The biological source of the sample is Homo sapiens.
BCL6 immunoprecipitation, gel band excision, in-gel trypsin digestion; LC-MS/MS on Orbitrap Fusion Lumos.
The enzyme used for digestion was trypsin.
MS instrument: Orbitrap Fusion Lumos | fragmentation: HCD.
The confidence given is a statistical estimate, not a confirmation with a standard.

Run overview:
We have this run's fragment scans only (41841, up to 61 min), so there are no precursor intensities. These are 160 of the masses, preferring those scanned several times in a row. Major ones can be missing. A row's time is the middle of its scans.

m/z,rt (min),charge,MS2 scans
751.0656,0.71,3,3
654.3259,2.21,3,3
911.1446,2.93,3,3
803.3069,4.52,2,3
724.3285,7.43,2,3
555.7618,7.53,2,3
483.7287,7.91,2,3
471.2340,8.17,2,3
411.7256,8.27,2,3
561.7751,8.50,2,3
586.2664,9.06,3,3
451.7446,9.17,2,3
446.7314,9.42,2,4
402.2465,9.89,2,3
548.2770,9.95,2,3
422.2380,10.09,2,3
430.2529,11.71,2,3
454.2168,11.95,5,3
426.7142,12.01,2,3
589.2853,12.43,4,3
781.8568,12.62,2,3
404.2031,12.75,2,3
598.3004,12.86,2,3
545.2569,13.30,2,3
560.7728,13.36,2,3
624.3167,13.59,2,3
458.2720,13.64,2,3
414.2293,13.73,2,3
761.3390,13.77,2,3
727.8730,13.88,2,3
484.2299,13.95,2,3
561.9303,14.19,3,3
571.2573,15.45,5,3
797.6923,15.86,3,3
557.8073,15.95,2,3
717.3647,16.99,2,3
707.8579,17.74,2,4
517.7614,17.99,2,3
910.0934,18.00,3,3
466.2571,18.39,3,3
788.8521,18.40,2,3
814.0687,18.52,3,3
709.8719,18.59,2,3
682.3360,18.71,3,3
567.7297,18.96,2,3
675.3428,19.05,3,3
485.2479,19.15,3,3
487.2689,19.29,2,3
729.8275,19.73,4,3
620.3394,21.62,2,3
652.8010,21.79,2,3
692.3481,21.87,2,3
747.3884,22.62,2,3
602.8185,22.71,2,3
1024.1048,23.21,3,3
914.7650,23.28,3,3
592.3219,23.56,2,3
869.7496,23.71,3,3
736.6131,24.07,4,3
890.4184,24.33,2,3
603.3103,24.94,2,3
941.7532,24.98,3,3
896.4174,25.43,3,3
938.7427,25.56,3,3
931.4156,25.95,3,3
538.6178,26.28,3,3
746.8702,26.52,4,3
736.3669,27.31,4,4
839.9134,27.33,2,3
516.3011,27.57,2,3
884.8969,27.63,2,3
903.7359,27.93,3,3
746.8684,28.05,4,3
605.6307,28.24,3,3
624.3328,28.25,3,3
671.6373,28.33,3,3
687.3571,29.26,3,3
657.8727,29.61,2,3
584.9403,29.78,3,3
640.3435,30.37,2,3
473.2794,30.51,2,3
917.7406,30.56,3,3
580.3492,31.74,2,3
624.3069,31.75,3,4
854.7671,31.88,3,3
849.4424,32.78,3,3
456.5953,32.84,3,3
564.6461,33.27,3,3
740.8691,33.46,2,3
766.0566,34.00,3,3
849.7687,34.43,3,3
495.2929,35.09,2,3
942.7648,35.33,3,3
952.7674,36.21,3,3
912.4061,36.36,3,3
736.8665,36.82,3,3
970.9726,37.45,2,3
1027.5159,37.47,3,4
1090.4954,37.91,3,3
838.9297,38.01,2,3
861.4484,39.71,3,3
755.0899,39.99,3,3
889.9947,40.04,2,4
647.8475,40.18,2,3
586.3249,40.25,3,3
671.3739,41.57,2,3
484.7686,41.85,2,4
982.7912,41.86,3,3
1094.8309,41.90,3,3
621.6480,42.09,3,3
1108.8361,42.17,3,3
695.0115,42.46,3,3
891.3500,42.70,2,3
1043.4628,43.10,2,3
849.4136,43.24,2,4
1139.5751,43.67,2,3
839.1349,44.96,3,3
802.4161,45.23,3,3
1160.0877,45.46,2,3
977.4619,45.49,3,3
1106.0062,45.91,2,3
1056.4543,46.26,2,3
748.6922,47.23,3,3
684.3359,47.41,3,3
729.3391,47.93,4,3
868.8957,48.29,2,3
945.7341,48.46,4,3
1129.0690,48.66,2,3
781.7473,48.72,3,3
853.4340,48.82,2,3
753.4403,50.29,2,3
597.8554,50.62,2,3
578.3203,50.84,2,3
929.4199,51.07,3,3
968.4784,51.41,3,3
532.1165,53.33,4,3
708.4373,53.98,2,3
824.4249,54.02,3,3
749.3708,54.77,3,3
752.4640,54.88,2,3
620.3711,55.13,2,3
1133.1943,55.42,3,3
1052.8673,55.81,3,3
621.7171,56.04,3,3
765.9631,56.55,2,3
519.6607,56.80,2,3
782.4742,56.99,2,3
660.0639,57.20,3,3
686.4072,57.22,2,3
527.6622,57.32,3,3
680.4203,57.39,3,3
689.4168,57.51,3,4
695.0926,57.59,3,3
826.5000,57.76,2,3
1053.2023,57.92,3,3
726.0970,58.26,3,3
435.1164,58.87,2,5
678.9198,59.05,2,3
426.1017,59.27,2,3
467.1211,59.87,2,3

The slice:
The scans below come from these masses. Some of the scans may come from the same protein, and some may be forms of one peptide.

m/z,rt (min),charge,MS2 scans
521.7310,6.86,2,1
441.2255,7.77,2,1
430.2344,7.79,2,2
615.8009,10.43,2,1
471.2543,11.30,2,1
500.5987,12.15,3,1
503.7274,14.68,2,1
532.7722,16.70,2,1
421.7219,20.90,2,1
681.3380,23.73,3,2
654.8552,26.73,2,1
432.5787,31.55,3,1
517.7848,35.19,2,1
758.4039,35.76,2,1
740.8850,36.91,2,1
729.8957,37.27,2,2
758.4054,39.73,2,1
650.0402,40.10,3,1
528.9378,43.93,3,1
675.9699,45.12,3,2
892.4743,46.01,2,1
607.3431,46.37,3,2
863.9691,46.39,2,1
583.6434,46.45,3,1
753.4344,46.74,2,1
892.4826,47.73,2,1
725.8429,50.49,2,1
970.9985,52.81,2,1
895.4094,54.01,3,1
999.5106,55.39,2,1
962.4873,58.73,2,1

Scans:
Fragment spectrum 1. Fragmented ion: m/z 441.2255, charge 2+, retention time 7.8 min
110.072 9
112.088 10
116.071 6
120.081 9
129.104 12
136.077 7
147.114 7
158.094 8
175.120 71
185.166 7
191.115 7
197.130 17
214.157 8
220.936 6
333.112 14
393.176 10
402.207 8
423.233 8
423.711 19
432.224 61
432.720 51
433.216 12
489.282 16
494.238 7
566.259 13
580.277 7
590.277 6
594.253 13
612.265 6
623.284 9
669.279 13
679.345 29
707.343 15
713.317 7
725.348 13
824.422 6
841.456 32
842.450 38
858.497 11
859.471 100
First choice: QLENSLR, carrying a sodium ion in place of a proton (+21.982 Da) at an undetermined site
Conf.: 85%
Source protein: Ribosomal biogenesis protein LAS1L (LAS1L, Q9Y4W2)
Annotation: 112.088 is imm. R-NH3, 158.094 is y1-NH3, 175.120 is y1, 214.157 is a2, 393.176 is b3, 432.224 is precursor-H2O++, 432.720 is precursor-NH3++, 489.282 is y4, 566.259 is a5, 594.253 is b5, 623.284 is y5-NH3, 679.345 is a6, 707.343 is b6

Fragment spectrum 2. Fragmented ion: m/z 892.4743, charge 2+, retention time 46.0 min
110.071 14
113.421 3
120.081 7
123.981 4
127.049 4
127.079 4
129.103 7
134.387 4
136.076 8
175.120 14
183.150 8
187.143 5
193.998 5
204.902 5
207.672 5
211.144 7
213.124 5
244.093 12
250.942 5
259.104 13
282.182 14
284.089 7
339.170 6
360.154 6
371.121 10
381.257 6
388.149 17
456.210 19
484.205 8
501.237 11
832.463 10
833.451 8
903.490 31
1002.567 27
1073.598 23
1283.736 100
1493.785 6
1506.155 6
First choice: SGNELPLAVASTAD[Carbamidomethyl]LIR
Conf.: 35%
Source protein: Ribosomal biogenesis protein LAS1L (LAS1L, Q9Y4W2), if the peptide is right
Annotation: 127.049 is b2-H2O, 175.120 is y1, 183.150 is internal-LP-CO, 211.144 is internal-LP, 244.093 is internal-NE, 259.104 is b3, 282.182 is internal-PLA, 360.154 is a4, 371.121 is b4-NH3, 388.149 is b4, 484.205 is b5-NH3, 501.237 is b5, 832.463 is y7, 903.490 is y8, 1002.567 is y9, 1073.598 is y10, 1283.736 is y12

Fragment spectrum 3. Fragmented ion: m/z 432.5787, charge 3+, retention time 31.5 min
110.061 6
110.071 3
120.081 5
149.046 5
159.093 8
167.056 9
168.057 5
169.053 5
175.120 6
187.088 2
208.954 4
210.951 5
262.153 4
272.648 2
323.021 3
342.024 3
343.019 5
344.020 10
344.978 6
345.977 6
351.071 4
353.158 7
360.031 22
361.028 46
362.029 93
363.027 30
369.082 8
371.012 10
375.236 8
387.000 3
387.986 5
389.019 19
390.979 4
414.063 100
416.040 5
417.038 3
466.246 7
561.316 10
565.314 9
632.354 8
First choice: SAHGIVVAWLSR
Conf.: 90%
Source protein: Ribosomal biogenesis protein LAS1L (LAS1L, Q9Y4W2)
Annotation: 110.071 is imm. H, 159.093 is imm. W, 175.120 is y1, 262.153 is y2, 272.648 is y4-NH3++, 353.158 is b4, 375.236 is y3, 466.246 is b5, 561.316 is y4, 565.314 is b6, 632.354 is y5

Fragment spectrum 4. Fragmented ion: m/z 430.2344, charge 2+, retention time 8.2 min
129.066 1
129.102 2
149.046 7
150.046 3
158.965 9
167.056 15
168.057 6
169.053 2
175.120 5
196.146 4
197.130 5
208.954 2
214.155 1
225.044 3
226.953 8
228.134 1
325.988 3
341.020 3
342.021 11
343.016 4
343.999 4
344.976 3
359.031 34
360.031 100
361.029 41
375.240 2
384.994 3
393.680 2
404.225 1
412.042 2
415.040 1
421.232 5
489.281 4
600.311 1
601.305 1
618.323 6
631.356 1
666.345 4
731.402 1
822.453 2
First choice: QLENSLR
Conf.: 90%
Source protein: Ribosomal biogenesis protein LAS1L (LAS1L, Q9Y4W2)
Annotation: 175.120 is y1, 214.155 is a2, 375.240 is y3, 421.232 is precursor-H2O++, 489.281 is y4, 600.311 is y5-H2O, 601.305 is y5-NH3, 618.323 is y5, 731.402 is y6

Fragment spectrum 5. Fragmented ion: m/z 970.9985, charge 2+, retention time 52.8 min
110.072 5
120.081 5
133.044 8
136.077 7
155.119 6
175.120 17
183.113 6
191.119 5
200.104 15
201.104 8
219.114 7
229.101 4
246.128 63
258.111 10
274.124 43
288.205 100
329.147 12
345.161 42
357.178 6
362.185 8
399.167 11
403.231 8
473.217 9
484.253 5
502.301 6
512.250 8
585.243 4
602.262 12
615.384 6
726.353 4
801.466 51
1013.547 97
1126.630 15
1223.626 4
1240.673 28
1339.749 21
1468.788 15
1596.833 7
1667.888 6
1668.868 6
First choice: C[Carbamidomethyl]LAQEVNIPDWIVDLR
Conf.: 99%
Source protein: Ribosomal biogenesis protein LAS1L (LAS1L, Q9Y4W2)
Annotation: 133.044 is a1, 175.120 is y1, 200.104 is internal-AQ, 246.128 is a2, 258.111 is internal-QE, 274.124 is b2, 288.205 is y2, 329.147 is internal-AQE, 345.161 is b3, 357.178 is internal-QEV, 399.167 is internal-PDW, 403.231 is y3, 473.217 is b4, 502.301 is y4, 512.250 is internal-IPDW, 602.262 is b5, 615.384 is y5, 726.353 is internal-PDWIVD, 801.466 is y6, 1013.547 is y8, 1126.630 is y9, 1240.673 is y10, 1339.749 is y11, 1468.788 is y12, 1596.833 is y13, 1667.888 is y14

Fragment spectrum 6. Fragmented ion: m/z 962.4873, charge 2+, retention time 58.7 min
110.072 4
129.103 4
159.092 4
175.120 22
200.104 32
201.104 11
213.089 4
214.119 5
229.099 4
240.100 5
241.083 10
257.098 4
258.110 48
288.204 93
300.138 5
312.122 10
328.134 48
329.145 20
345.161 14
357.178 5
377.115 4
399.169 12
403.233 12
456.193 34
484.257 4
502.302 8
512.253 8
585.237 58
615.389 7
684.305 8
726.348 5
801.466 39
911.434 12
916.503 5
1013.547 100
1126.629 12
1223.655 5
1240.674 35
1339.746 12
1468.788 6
Against scan 5, this peptide measures about 17.02 Da lighter. The peaks in common include scan 5's y4, y5, y6, y8, y9, y10, y11 and y12. Shifted by that mass: that scan's b2 to 257.098, b3 to 328.134, b4 to 456.193, b5 to 585.237.
First choice: C[Pyro-carbamidomethyl]LAQEVNIPDWIVDLR
Conf.: 75%
Source protein: Ribosomal biogenesis protein LAS1L (LAS1L, Q9Y4W2), if the peptide is right
Annotation: 159.092 is imm. W, 175.120 is y1, 200.104 is internal-AQ, 213.089 is internal-PD, 214.119 is internal-VN, 229.099 is a2, 240.100 is internal-QE-H2O, 257.098 is b2, 258.110 is internal-QE, 288.204 is y2, 300.138 is a3, 328.134 is b3, 329.145 is internal-AQE, 357.178 is internal-QEV, 399.169 is internal-PDW, 403.233 is y3, 456.193 is b4, 502.302 is y4, 512.253 is internal-IPDW, 585.237 is b5, 615.389 is y5, 684.305 is b6, 726.348 is internal-PDWIVD, 801.466 is y6, 911.434 is b8, 1013.547 is y8, 1126.629 is y9, 1223.655 is y10-NH3, 1240.674 is y10, 1339.746 is y11, 1468.788 is y12

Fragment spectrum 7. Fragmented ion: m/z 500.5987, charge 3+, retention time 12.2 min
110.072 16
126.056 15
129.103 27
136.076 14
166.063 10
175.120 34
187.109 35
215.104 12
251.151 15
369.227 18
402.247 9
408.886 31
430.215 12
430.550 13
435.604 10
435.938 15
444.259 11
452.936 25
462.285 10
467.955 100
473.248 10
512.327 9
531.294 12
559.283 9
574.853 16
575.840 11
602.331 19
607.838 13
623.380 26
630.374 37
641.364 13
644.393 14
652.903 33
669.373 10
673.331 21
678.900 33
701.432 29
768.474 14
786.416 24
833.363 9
First choice: IRELEQEAEQVR
Conf.: 90%
Source protein: Kinesin-like protein KIF7 (KIF7, Q2M1P5)
Annotation: 175.120 is y1, 402.247 is y3, 430.215 is y7++, 512.327 is b4, 531.294 is y4, 602.331 is y5, 641.364 is b5

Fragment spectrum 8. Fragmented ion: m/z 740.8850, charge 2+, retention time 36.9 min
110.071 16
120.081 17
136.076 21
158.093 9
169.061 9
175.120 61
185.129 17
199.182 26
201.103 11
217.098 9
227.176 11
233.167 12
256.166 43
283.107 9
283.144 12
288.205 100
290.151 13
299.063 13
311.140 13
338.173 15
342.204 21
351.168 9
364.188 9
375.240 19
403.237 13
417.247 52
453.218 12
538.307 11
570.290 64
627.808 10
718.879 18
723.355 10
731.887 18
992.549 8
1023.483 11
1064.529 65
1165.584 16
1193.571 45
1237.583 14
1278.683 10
First choice: none found

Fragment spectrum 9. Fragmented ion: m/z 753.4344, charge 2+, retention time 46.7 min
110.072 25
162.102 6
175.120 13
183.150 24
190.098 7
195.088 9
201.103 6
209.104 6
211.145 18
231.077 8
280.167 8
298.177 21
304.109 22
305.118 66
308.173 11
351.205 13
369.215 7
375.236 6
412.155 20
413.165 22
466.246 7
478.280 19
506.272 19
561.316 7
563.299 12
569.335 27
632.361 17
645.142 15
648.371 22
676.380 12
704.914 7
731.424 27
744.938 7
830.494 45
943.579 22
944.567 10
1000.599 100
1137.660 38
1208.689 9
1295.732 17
Against scan 3, this peptide measures about 210.14 Da heavier. Recurring here: scan 3's y1, y3, y4 and y5. Shifted by that mass: scan 3's b4 to 563.299 (b6 here), b5 to 676.380 (b7 here).
First choice: PLSAHGIVVAWLSR
Conf.: 99%
Source protein: Ribosomal biogenesis protein LAS1L (LAS1L, Q9Y4W2)
Annotation: 110.072 is imm. H, 175.120 is y1, 183.150 is a2, 195.088 is internal-HG, 209.104 is internal-AH, 211.145 is b2, 280.167 is b3-H2O, 298.177 is b3, 308.173 is internal-HGI, 351.205 is b4-H2O, 369.215 is b4, 375.236 is y3, 478.280 is a5, 506.272 is b5, 561.316 is y4, 563.299 is b6, 569.335 is y10++, 632.361 is y5, 648.371 is y12++, 676.380 is b7, 704.914 is y13++, 731.424 is y6, 830.494 is y7, 943.579 is y8, 1000.599 is y9, 1137.660 is y10, 1208.689 is y11, 1295.732 is y12

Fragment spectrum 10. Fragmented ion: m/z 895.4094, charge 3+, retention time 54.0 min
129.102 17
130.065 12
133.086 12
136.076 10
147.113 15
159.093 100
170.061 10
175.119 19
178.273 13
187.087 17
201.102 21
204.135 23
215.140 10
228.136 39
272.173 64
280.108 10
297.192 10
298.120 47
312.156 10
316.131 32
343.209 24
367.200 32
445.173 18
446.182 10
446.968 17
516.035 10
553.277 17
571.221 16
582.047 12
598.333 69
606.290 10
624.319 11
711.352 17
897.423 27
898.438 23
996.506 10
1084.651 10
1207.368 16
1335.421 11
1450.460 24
First choice: [Acetyl]-SWESGAGPGLGSQGM[Oxidation]DLVWSAWYGK
Conf.: 90%
Source protein: Ribosomal biogenesis protein LAS1L (LAS1L, Q9Y4W2)
Annotation: 129.102 is y1-H2O, 136.076 is imm. Y, 147.113 is y1, 159.093 is imm. W, 204.135 is y2, 228.136 is internal-GLG, 298.120 is b2-H2O, 316.131 is b2, 367.200 is y3, 445.173 is b3, 553.277 is y4, 571.221 is b5-H2O, 624.319 is y5, 711.352 is y6, 897.423 is y7, 898.438 is y16-H2O++, 996.506 is y8

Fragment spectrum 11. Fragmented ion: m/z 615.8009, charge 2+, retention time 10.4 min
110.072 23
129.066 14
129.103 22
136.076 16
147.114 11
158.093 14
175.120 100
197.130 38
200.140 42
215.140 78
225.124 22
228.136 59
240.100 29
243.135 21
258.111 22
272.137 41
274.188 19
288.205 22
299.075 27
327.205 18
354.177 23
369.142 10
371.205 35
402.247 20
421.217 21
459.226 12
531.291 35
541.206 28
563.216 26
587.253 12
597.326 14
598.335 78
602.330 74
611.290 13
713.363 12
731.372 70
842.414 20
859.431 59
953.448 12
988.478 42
Relative to scan 7, this peptide measures about 269.19 Da lighter. Recurring here: scan 7's y1, y3, y4 and y5. Moved by the same mass: scan 7's b4 to 243.135 (b2 here).
First choice: ELEQEAEQVR
Conf.: 99%
Source protein: Kinesin-like protein KIF7 (KIF7, Q2M1P5)
Annotation: 158.093 is y1-NH3, 175.120 is y1, 200.140 is internal-QV-CO, 215.140 is a2, 225.124 is b2-H2O, 228.136 is internal-QV, 240.100 is internal-EQ-H2O, 243.135 is b2, 258.111 is internal-EQ, 274.188 is y2, 402.247 is y3, 421.217 is y7-H2O++, 531.291 is y4, 602.330 is y5, 713.363 is y6-H2O, 731.372 is y6, 859.431 is y7, 988.478 is y8

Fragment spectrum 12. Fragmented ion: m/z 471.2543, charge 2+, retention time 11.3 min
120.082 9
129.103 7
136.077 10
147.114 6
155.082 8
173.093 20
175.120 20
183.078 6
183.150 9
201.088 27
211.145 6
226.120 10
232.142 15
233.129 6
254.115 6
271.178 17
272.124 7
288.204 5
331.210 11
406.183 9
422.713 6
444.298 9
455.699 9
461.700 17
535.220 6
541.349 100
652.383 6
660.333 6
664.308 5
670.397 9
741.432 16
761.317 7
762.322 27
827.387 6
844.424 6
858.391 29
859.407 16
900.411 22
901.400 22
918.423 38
First choice: EAAEPLVGR
Conf.: 99%
Source protein: Kinesin-like protein KIF7 (KIF7, Q2M1P5)
Annotation: 173.093 is a2, 175.120 is y1, 183.078 is b2-H2O, 183.150 is internal-PL-CO, 201.088 is b2, 211.145 is internal-PL, 232.142 is y2, 254.115 is b3-H2O, 271.178 is y5++, 272.124 is b3, 331.210 is y3, 444.298 is y4, 541.349 is y5, 652.383 is y6-H2O, 670.397 is y6, 741.432 is y7

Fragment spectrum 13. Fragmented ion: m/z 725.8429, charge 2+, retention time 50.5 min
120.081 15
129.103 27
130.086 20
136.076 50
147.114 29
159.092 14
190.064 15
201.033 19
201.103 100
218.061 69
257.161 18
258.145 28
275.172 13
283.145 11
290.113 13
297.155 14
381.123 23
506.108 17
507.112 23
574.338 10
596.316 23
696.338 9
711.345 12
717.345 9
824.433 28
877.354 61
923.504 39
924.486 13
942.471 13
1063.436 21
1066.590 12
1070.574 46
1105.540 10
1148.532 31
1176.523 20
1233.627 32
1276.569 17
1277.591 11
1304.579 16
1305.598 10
First choice: GC[Carbamidomethyl]YFVLDWLQK with a sodium ion in place of a proton (+21.982 Da) (unlocalised)
Conf.: 90%
Source protein: Ribosomal biogenesis protein LAS1L (LAS1L, Q9Y4W2)
Annotation: 120.081 is imm. F, 129.103 is y1-H2O, 130.086 is y1-NH3, 136.076 is imm. Y, 147.114 is y1, 159.092 is imm. W, 190.064 is a2, 218.061 is b2, 257.161 is y2-H2O, 258.145 is y2-NH3, 275.172 is y2, 381.123 is b3, 574.338 is y4, 711.345 is y5, 824.433 is y6, 877.354 is b7, 923.504 is y7, 1063.436 is b8, 1070.574 is y8, 1148.532 is a9, 1176.523 is b9, 1233.627 is y9, 1304.579 is b10

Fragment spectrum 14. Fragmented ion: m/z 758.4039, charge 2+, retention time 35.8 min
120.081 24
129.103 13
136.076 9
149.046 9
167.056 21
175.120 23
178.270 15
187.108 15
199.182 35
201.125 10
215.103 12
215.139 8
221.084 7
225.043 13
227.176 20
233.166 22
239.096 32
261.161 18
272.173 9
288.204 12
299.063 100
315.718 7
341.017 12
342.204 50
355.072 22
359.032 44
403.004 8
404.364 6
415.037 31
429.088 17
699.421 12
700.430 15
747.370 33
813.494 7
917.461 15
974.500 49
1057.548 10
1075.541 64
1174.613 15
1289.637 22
First choice: LLDVTGGLGTDE[Carbamidomethyl]LR
Conf.: 40%
Next best: LLDVTGGLGTD[Carbamidomethyl]ELR - 35%
The fragments leave the site open.
Source protein: Ribosomal biogenesis protein LAS1L (LAS1L, Q9Y4W2), if the peptide is right
Annotation under the best match: 175.120 is y1, 187.108 is internal-DV-CO, 199.182 is a2, 201.125 is internal-VT, 215.103 is internal-DV, 227.176 is b2, 288.204 is y2, 342.204 is b3, 747.370 is y6, 974.500 is y9, 1075.541 is y10, 1174.613 is y11, 1289.637 is y12

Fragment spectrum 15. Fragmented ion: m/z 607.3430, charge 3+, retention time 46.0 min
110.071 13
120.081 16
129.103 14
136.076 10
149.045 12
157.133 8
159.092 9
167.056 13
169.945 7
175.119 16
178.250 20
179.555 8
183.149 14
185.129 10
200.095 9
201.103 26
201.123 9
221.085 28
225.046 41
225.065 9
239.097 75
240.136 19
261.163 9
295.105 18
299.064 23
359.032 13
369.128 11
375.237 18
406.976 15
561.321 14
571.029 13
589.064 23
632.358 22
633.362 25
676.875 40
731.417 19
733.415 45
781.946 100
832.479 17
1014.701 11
Compared with scan 9, this peptide measures about 314.15 Da heavier. Recurring here: that scan's y1, y3, y4, y5 and y6.
First choice: GSLPLSAH[Carbamidomethyl]GIVVAWLSR
Conf.: 70%
Source protein: Ribosomal biogenesis protein LAS1L (LAS1L, Q9Y4W2), if the peptide is right
Annotation: 110.071 is imm. H, 159.092 is imm. W, 175.119 is y1, 201.123 is internal-SL, 240.136 is b3-H2O, 375.237 is y3, 561.321 is y4, 632.358 is y5, 633.362 is y11++, 676.875 is y12++, 731.417 is y6, 733.415 is y13++, 781.946 is y14++

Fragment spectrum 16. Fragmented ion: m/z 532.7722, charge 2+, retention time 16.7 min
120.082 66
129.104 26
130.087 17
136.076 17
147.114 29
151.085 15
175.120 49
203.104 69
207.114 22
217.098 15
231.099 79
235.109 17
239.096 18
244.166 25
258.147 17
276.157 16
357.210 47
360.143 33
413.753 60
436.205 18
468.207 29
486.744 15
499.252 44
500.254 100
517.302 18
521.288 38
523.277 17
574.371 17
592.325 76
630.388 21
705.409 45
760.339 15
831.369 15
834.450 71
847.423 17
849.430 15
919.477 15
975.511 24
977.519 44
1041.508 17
First choice: TEEIAAFQR
Conf.: 99%
Source protein: Kinesin-like protein KIF7 (KIF7, Q2M1P5)
Annotation: 120.082 is imm. F, 175.120 is y1, 203.104 is a2, 231.099 is b2, 360.143 is b3, 521.288 is y4, 592.325 is y5, 705.409 is y6, 834.450 is y7

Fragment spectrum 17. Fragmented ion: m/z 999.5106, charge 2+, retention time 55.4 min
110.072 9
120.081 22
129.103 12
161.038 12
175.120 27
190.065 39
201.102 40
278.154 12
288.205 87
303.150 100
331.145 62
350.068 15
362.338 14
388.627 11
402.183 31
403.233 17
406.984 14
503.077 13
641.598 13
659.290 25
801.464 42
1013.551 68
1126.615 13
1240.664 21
Compared with scan 5, the neutral mass is about 57.02 Da heavier. Shared peaks include scan 5's y1, y2, y3, y6, y8, y9 and y10. Moved by the same mass: scan 5's b2 to 331.145, b3 to 402.183, b5 to 659.290.
First choice: [Carbamidomethyl]-C[Carbamidomethyl]LAQEVNIPDWIVDLR
Conf.: 60%
Source protein: Ribosomal biogenesis protein LAS1L (LAS1L, Q9Y4W2), if the peptide is right
Annotation: 175.120 is y1, 190.065 is a1, 288.205 is y2, 303.150 is a2, 331.145 is b2, 402.183 is b3, 403.233 is y3, 659.290 is b5, 801.464 is y6, 1013.551 is y8, 1126.615 is y9, 1240.664 is y10

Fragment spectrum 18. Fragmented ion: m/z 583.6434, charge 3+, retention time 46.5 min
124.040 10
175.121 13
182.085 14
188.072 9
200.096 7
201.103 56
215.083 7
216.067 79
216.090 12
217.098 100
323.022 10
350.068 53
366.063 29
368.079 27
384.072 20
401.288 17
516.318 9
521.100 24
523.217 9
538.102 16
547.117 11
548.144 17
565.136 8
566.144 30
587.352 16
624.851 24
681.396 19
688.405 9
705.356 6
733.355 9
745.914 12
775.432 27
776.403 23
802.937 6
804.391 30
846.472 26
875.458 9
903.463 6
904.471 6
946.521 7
First choice: SGNELPLAVASTADLIR with a sodium ion in place of a proton (+21.982 Da); the site is not settled
Conf.: 90%
Source protein: Ribosomal biogenesis protein LAS1L (LAS1L, Q9Y4W2)
Annotation: 175.121 is y1, 401.288 is y3, 516.318 is y4, 523.217 is b5, 587.352 is y5, 688.405 is y6, 705.356 is a7, 733.355 is b7, 745.914 is y14++, 775.432 is y7, 802.937 is y15++, 804.391 is b8, 846.472 is y8, 903.463 is b9, 904.471 is b9 isotope

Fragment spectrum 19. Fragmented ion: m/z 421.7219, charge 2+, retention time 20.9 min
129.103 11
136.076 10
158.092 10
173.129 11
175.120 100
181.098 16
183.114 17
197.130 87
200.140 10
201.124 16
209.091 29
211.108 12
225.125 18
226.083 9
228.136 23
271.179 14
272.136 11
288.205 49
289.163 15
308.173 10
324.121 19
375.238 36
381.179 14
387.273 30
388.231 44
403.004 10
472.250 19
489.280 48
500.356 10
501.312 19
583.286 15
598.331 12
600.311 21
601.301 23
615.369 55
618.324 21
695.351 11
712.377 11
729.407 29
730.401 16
Compared with scan 4, this peptide measures about 17.02 Da lighter. Recurring here: scan 4's y1, y3, y4 and y5.
First choice: [Gln->pyro-Glu]-QLENSLR
Conf.: 99%
Source protein: Ribosomal biogenesis protein LAS1L (LAS1L, Q9Y4W2)
Annotation: 158.092 is y1-NH3, 173.129 is internal-SL-CO, 175.120 is y1, 183.114 is internal-SL-H2O, 197.130 is a2, 201.124 is internal-SL, 225.125 is b2, 271.179 is y2-NH3, 288.205 is y2, 375.238 is y3, 472.250 is y4-NH3, 489.280 is y4, 600.311 is y5-H2O, 601.301 is y5-NH3, 618.324 is y5

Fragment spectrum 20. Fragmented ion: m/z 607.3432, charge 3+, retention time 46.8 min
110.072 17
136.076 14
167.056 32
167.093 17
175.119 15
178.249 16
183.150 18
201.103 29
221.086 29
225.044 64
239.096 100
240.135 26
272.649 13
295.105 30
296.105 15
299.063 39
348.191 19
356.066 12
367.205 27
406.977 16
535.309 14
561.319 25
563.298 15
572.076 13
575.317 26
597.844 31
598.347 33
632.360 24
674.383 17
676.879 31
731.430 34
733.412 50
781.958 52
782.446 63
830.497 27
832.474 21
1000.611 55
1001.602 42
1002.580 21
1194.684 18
Compared with scan 9, this peptide measures about 314.15 Da heavier. Shared peaks include that scan's y1, y4, y5, y6, y7 and y9.
First choice: GSLPLSAH[Carbamidomethyl]GIVVAWLSR
Conf.: 75%
Source protein: Ribosomal biogenesis protein LAS1L (LAS1L, Q9Y4W2), if the peptide is right
Annotation: 110.072 is imm. H, 175.119 is y1, 240.135 is b3-H2O, 272.649 is y4-NH3++, 561.319 is y4, 563.298 is internal-PLSAH[Carbamidomethyl], 597.844 is y10++, 598.347 is y10++ isotope, 632.360 is y5, 676.879 is y12++, 731.430 is y6, 733.412 is y13++, 781.958 is y14++, 830.497 is y7, 1000.611 is y9, 1194.684 is y10

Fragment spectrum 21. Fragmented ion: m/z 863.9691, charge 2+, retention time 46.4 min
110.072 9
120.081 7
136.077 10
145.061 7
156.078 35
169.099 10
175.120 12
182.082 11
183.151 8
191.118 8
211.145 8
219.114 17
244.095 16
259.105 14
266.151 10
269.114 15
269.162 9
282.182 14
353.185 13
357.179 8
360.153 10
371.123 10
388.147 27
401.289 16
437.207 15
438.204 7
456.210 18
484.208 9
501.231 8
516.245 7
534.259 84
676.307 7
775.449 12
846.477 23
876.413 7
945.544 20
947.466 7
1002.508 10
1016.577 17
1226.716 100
Compared with scan 18, the neutral mass is about 21.98 Da lighter. Recurring here: scan 18's y1, y3 and y8. Moved by the same mass: scan 18's b5 to 501.231.
First choice: SGNELPLAVASTADLIR
Conf.: 99%
Source protein: Ribosomal biogenesis protein LAS1L (LAS1L, Q9Y4W2)
Annotation: 145.061 is b2, 175.120 is y1, 183.151 is internal-LP-CO, 211.145 is internal-LP, 244.095 is internal-NE, 259.105 is b3, 282.182 is internal-PLA, 357.179 is internal-NEL, 360.153 is a4, 371.123 is b4-NH3, 388.147 is b4, 401.289 is y3, 484.208 is b5-NH3, 501.231 is b5, 846.477 is y8, 945.544 is y9, 1016.577 is y10, 1226.716 is y12

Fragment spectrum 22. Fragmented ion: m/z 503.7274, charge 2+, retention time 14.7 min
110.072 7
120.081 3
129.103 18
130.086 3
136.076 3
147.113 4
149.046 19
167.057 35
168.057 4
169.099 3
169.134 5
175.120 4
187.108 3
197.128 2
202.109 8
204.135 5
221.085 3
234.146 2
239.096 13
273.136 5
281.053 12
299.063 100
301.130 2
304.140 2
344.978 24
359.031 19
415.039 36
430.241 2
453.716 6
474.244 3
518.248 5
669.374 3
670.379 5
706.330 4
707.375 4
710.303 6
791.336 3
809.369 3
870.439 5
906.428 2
First choice: NWDDIESK
Conf.: 90%
Source protein: Centrosomal protein of 170 kDa (CEP170, Q5SW79) (or a close relative)
Annotation: 129.103 is y1-H2O, 130.086 is y1-NH3, 147.113 is y1, 234.146 is y2, 273.136 is a2, 301.130 is b2, 706.330 is y6

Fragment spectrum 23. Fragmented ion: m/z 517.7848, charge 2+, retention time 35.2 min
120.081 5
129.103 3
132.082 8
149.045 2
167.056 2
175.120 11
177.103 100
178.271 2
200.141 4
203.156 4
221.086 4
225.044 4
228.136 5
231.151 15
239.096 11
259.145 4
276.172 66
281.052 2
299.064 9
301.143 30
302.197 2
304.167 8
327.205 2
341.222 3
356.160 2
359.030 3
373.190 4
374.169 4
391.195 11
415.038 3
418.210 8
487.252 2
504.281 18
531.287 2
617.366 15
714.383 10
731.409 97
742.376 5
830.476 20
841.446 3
First choice: [Carbamidomethyl]-FVNLISER
Conf.: 90%
Source protein: Ribosomal biogenesis protein LAS1L (LAS1L, Q9Y4W2)
Annotation: 120.081 is imm. F, 175.120 is y1, 177.103 is a1, 200.141 is internal-NL-CO, 228.136 is internal-NL, 276.172 is a2, 304.167 is b2, 327.205 is internal-VNL, 341.222 is internal-NLI, 374.169 is y3-NH3, 391.195 is y3, 418.210 is b3, 487.252 is y4-NH3, 504.281 is y4, 617.366 is y5, 714.383 is b6-NH3, 731.409 is b6, 830.476 is y7

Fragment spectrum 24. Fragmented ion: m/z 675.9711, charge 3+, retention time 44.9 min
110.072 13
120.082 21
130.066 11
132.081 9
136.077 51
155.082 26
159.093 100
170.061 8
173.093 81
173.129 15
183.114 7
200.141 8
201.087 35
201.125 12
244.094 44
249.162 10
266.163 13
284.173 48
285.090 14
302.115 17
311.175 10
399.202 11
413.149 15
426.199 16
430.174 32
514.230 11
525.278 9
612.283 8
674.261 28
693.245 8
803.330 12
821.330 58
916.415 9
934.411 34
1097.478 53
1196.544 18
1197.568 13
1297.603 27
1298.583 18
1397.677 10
First choice: AEWDQVTVYLFC[Carbamidomethyl]DDHK
Conf.: 99%
Source protein: Ribosomal biogenesis protein LAS1L (LAS1L, Q9Y4W2)
Annotation: 110.072 is imm. H, 120.082 is imm. F, 136.077 is imm. Y, 159.093 is imm. W, 173.093 is a2, 173.129 is internal-VT-CO, 183.114 is internal-VT-H2O, 201.087 is b2, 201.125 is internal-VT, 244.094 is internal-DQ, 266.163 is y2-H2O, 284.173 is y2, 302.115 is internal-WD, 399.202 is y3, 430.174 is internal-WDQ, 514.230 is y4, 674.261 is y5, 803.330 is y6-H2O, 821.330 is y6, 916.415 is y7-H2O, 934.411 is y7, 1097.478 is y8, 1196.544 is y9, 1297.603 is y10

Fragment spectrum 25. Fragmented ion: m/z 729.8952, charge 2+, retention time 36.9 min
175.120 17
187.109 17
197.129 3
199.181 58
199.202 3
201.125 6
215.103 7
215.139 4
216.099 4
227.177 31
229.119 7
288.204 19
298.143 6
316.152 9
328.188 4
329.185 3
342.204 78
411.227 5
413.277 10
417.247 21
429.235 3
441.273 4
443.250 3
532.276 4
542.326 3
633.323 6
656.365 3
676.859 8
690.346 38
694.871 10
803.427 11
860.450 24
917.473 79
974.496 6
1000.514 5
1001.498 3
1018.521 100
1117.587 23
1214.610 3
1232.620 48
First choice: LLDVTGGLGTDELR
Conf.: 99%
Source protein: Ribosomal biogenesis protein LAS1L (LAS1L, Q9Y4W2)
Annotation: 175.120 is y1, 187.109 is internal-DV-CO, 199.181 is a2, 201.125 is internal-VT, 215.103 is internal-DV, 216.099 is internal-TGG, 227.177 is b2, 229.119 is internal-LD, 288.204 is y2, 298.143 is internal-DVT-H2O, 316.152 is internal-DVT, 328.188 is internal-LDV, 329.185 is internal-TGGL, 342.204 is b3, 413.277 is a4, 417.247 is y3, 429.235 is internal-LDVT, 441.273 is b4, 532.276 is y4, 542.326 is b5, 633.323 is y5, 656.365 is b7, 690.346 is y6, 803.427 is y7, 860.450 is y8, 917.473 is y9, 1000.514 is y10-H2O, 1001.498 is y10-NH3, 1018.521 is y10, 1117.587 is y11, 1214.610 is y12-H2O, 1232.620 is y12

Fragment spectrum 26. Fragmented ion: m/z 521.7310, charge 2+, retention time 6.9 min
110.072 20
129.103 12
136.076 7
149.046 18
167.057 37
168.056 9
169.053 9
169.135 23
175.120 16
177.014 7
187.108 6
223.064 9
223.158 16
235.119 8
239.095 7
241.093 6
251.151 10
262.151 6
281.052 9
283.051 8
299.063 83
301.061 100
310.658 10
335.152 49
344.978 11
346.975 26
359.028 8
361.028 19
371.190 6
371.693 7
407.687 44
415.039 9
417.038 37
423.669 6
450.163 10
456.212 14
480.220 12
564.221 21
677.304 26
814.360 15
First choice: MPHINDC[Carbamidomethyl]R
Conf.: 99%
Source protein: Ribosomal biogenesis protein LAS1L (LAS1L, Q9Y4W2)
Annotation: 110.072 is imm. H, 175.120 is y1, 335.152 is y2, 407.687 is y6++, 456.212 is y7++, 480.220 is internal-HIND, 564.221 is y4, 677.304 is y5, 814.360 is y6

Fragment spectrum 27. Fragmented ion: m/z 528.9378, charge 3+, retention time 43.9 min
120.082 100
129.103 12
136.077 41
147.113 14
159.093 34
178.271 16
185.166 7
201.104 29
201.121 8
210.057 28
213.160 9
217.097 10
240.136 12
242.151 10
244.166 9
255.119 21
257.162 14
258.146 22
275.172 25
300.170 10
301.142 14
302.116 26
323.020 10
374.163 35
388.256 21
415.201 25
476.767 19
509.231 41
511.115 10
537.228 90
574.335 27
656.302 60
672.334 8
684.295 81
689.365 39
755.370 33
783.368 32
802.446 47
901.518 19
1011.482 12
Relative to scan 13, this peptide measures about 134.12 Da heavier. Shared peaks include that scan's y1, y2 and y4. Shifted by that mass: that scan's b7 to 1011.482 (b8 here).
First choice: RGC[Carbamidomethyl]YFVLDWLQK
Conf.: 99%
Source protein: Ribosomal biogenesis protein LAS1L (LAS1L, Q9Y4W2)
Annotation: 120.082 is imm. F, 129.103 is y1-H2O, 136.077 is imm. Y, 147.113 is y1, 159.093 is imm. W, 185.166 is internal-VL-CO, 213.160 is internal-VL, 242.151 is internal-LQ, 257.162 is y2-H2O, 258.146 is y2-NH3, 275.172 is y2, 300.170 is internal-WL, 302.116 is internal-DW, 374.163 is b3, 388.256 is y3, 415.201 is internal-LDW, 509.231 is a4, 537.228 is b4, 574.335 is y4, 656.302 is a5, 672.334 is y5-NH3, 684.295 is b5, 689.365 is y5, 755.370 is a6, 783.368 is b6, 802.446 is y6, 901.518 is y7, 1011.482 is b8

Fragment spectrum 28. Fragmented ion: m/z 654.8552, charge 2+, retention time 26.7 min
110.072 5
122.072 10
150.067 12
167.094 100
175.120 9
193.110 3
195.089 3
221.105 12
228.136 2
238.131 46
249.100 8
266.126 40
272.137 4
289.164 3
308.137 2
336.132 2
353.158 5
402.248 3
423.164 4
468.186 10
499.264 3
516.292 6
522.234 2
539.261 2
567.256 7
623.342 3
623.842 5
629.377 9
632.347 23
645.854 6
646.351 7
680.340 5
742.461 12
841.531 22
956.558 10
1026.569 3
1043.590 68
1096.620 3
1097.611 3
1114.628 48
First choice: no confident match

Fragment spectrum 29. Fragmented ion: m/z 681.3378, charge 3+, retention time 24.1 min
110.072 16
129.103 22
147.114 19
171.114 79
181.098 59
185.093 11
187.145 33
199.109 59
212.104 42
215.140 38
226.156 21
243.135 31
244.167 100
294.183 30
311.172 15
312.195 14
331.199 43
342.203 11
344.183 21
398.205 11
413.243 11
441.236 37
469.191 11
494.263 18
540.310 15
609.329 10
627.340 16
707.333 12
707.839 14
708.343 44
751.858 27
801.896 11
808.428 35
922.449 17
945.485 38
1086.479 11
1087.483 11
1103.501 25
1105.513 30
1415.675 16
First choice: PTLEVSPNVC[Carbamidomethyl]HSNIYSPK
Conf.: 90%
Source protein: B-cell lymphoma 6 protein (BCL6, P41182)
Annotation: 110.072 is imm. H, 129.103 is y1-H2O, 147.114 is y1, 171.114 is a2, 181.098 is b2-H2O, 185.093 is internal-SP, 187.145 is internal-TL-CO, 199.109 is b2, 212.104 is internal-PN, 215.140 is internal-TL, 226.156 is y2-H2O, 243.135 is internal-LE, 244.167 is y2, 294.183 is b3-H2O, 311.172 is internal-PNV, 312.195 is b3, 331.199 is y3, 342.203 is internal-LEV, 344.183 is internal-TLE, 398.205 is internal-VSPN, 413.243 is a4, 441.236 is b4, 494.263 is y4, 540.310 is b5, 609.329 is b6-H2O, 627.340 is b6, 708.343 is y12++, 751.858 is y13++, 808.428 is y7, 922.449 is y16++, 945.485 is y8, 1105.513 is y9, 1415.675 is y12

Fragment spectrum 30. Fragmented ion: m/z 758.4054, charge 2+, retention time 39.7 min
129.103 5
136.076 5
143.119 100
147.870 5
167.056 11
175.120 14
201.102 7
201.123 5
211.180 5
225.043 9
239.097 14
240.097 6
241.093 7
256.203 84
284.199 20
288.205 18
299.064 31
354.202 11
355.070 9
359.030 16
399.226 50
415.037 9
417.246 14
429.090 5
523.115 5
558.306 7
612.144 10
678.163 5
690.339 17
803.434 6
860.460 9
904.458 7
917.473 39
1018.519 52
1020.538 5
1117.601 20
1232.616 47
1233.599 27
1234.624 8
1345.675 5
Compared with scan 25, the neutral mass is about 57.02 Da heavier. The peaks in common include scan 25's y3, y6, y7, y8, y9, y10, y11 and y12. Moved by the same mass: that scan's b2 to 284.199, b3 to 399.226.
First choice: [Carbamidomethyl]-LLDVTGGLGTDELR
Conf.: 65%
Source protein: Ribosomal biogenesis protein LAS1L (LAS1L, Q9Y4W2), if the peptide is right
Annotation: 143.119 is a1, 175.120 is y1, 201.123 is internal-VT, 256.203 is a2, 284.199 is b2, 288.205 is y2, 399.226 is b3, 417.246 is y3, 690.339 is y6, 803.434 is y7, 860.460 is y8, 917.473 is y9, 1018.519 is y10, 1117.601 is y11, 1232.616 is y12

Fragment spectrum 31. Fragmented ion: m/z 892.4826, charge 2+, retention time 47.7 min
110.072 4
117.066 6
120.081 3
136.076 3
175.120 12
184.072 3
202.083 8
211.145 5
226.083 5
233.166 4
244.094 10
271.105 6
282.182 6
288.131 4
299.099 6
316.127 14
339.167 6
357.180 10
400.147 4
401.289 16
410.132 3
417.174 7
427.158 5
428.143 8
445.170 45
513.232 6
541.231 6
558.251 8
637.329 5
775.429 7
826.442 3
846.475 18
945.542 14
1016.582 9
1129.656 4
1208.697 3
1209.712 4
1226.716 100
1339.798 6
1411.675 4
Against scan 21, this peptide measures about 57.03 Da heavier. The peaks in common include scan 21's y1, y3, y8, y9, y10 and y12. Moved by the same mass: scan 21's b2 to 202.083, b3 to 316.127, b4 to 445.170, b5 to 558.251.
First choice: [Carbamidomethyl]-SGNELPLAVASTADLIR
Conf.: 65%
Source protein: Ribosomal biogenesis protein LAS1L (LAS1L, Q9Y4W2), if the peptide is right
Annotation: 117.066 is a1, 175.120 is y1, 184.072 is b2-H2O, 202.083 is b2, 211.145 is internal-LP, 226.083 is internal-NE-H2O, 244.094 is internal-NE, 282.182 is internal-PLA, 288.131 is a3, 299.099 is b3-NH3, 316.127 is b3, 339.167 is internal-NEL-H2O, 357.180 is internal-NEL, 401.289 is y3, 417.174 is a4, 427.158 is b4-H2O, 428.143 is b4-NH3, 445.170 is b4, 541.231 is b5-NH3, 558.251 is b5, 775.429 is y7, 846.475 is y8, 945.542 is y9, 1016.582 is y10, 1129.656 is y11, 1208.697 is y12-H2O, 1226.716 is y12, 1339.798 is y13

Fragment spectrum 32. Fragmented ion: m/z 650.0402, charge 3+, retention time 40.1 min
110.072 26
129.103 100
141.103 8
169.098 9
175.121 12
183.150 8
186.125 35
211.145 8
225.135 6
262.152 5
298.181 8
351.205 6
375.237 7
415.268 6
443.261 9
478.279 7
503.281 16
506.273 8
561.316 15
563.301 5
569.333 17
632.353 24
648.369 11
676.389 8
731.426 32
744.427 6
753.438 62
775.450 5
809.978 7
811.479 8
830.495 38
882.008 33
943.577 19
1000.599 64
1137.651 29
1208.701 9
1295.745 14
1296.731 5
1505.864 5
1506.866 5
Against scan 9, this peptide measures about 442.24 Da heavier. Shared peaks include scan 9's y7, y8, y9, y10, y10++, y11, y12 and y12++.
First choice: GKGSLPLSAHGIVVAWLSR
Conf.: 99%
Source protein: Ribosomal biogenesis protein LAS1L (LAS1L, Q9Y4W2)
Annotation: 110.072 is imm. H, 169.098 is b2-NH3, 175.121 is y1, 183.150 is internal-LP-CO, 186.125 is b2, 211.145 is internal-LP, 225.135 is b3-H2O, 262.152 is y2, 298.181 is internal-SLP, 375.237 is y3, 415.268 is a5, 443.261 is b5, 503.281 is b11++, 506.273 is internal-PLSAH, 561.316 is y4, 563.301 is internal-PLSAHG, 569.333 is y10++, 632.353 is y5, 648.369 is y12++, 731.426 is y6, 744.427 is y14-H2O++, 753.438 is y14++, 809.978 is y15++, 811.479 is b9, 830.495 is y7, 882.008 is y17++, 943.577 is y8, 1000.599 is y9, 1137.651 is y10, 1208.701 is y11, 1295.745 is y12, 1505.864 is y14, 1506.866 is y14 isotope

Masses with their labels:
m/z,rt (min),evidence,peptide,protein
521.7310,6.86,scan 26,MPHINDC[Carbamidomethyl]R,LAS1L
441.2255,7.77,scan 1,"QLENSLR, carrying a sodium ion in place of a proton (+21.982 Da) at an undetermined site",LAS1L
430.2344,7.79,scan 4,QLENSLR,LAS1L
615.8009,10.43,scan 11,ELEQEAEQVR,KIF7
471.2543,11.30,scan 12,EAAEPLVGR,KIF7
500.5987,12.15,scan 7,IRELEQEAEQVR,KIF7
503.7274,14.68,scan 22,NWDDIESK,CEP170 (or a close relative)
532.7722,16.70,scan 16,TEEIAAFQR,KIF7
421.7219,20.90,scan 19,[Gln->pyro-Glu]-QLENSLR,LAS1L
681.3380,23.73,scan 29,PTLEVSPNVC[Carbamidomethyl]HSNIYSPK,BCL6
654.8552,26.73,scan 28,no label,-
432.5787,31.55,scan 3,SAHGIVVAWLSR,LAS1L
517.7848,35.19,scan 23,[Carbamidomethyl]-FVNLISER,LAS1L
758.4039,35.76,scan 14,LLDVTGGLGTDE[Carbamidomethyl]LR (only a guess),"LAS1L, if the peptide is right"
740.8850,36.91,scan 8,no label,-
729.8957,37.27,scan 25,LLDVTGGLGTDELR,LAS1L
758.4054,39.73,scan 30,[Carbamidomethyl]-LLDVTGGLGTDELR (uncertain),"LAS1L, if the peptide is right"
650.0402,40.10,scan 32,GKGSLPLSAHGIVVAWLSR,LAS1L
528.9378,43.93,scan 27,RGC[Carbamidomethyl]YFVLDWLQK,LAS1L
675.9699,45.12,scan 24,AEWDQVTVYLFC[Carbamidomethyl]DDHK,LAS1L
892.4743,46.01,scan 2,SGNELPLAVASTAD[Carbamidomethyl]LIR (only a guess),"LAS1L, if the peptide is right"
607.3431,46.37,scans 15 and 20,GSLPLSAH[Carbamidomethyl]GIVVAWLSR (uncertain),"LAS1L, if the peptide is right"
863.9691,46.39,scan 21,SGNELPLAVASTADLIR,LAS1L
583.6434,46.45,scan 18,"SGNELPLAVASTADLIR and a sodium ion in place of a proton (+21.982 Da), position not fixed by the fragments",LAS1L
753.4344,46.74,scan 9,PLSAHGIVVAWLSR,LAS1L
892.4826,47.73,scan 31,[Carbamidomethyl]-SGNELPLAVASTADLIR (uncertain),"LAS1L, if the peptide is right"
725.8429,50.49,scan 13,"GC[Carbamidomethyl]YFVLDWLQK plus a sodium ion in place of a proton (+21.982 Da), site not determined",LAS1L
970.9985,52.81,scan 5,C[Carbamidomethyl]LAQEVNIPDWIVDLR,LAS1L
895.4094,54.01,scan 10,[Acetyl]-SWESGAGPGLGSQGM[Oxidation]DLVWSAWYGK,LAS1L
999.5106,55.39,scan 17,[Carbamidomethyl]-C[Carbamidomethyl]LAQEVNIPDWIVDLR (uncertain),"LAS1L, if the peptide is right"
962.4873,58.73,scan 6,C[Pyro-carbamidomethyl]LAQEVNIPDWIVDLR (uncertain),"LAS1L, if the peptide is right"

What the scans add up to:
- Scans 1, 3, 4, 5, 9, 10, 13, 18, 19, 21, 23, 24, 25, 26, 27 and 32: 13 peptides of Ribosomal biogenesis protein LAS1L (LAS1L, Q9Y4W2). These scans cover residues 2-26, 30-64, 80-96, 99-112, 122-129, 140-155, 163-182 and 188-194 of its 734 residues. Scans 2, 6, 14, 15, 17, 20, 30 and 31 may belong here too.
- Scans 7, 11, 12 and 16: 4 peptides of Kinesin-like protein KIF7 (KIF7, Q2M1P5). These scans cover residues 745-756, 881-889 and 1297-1305 of its 1343 residues.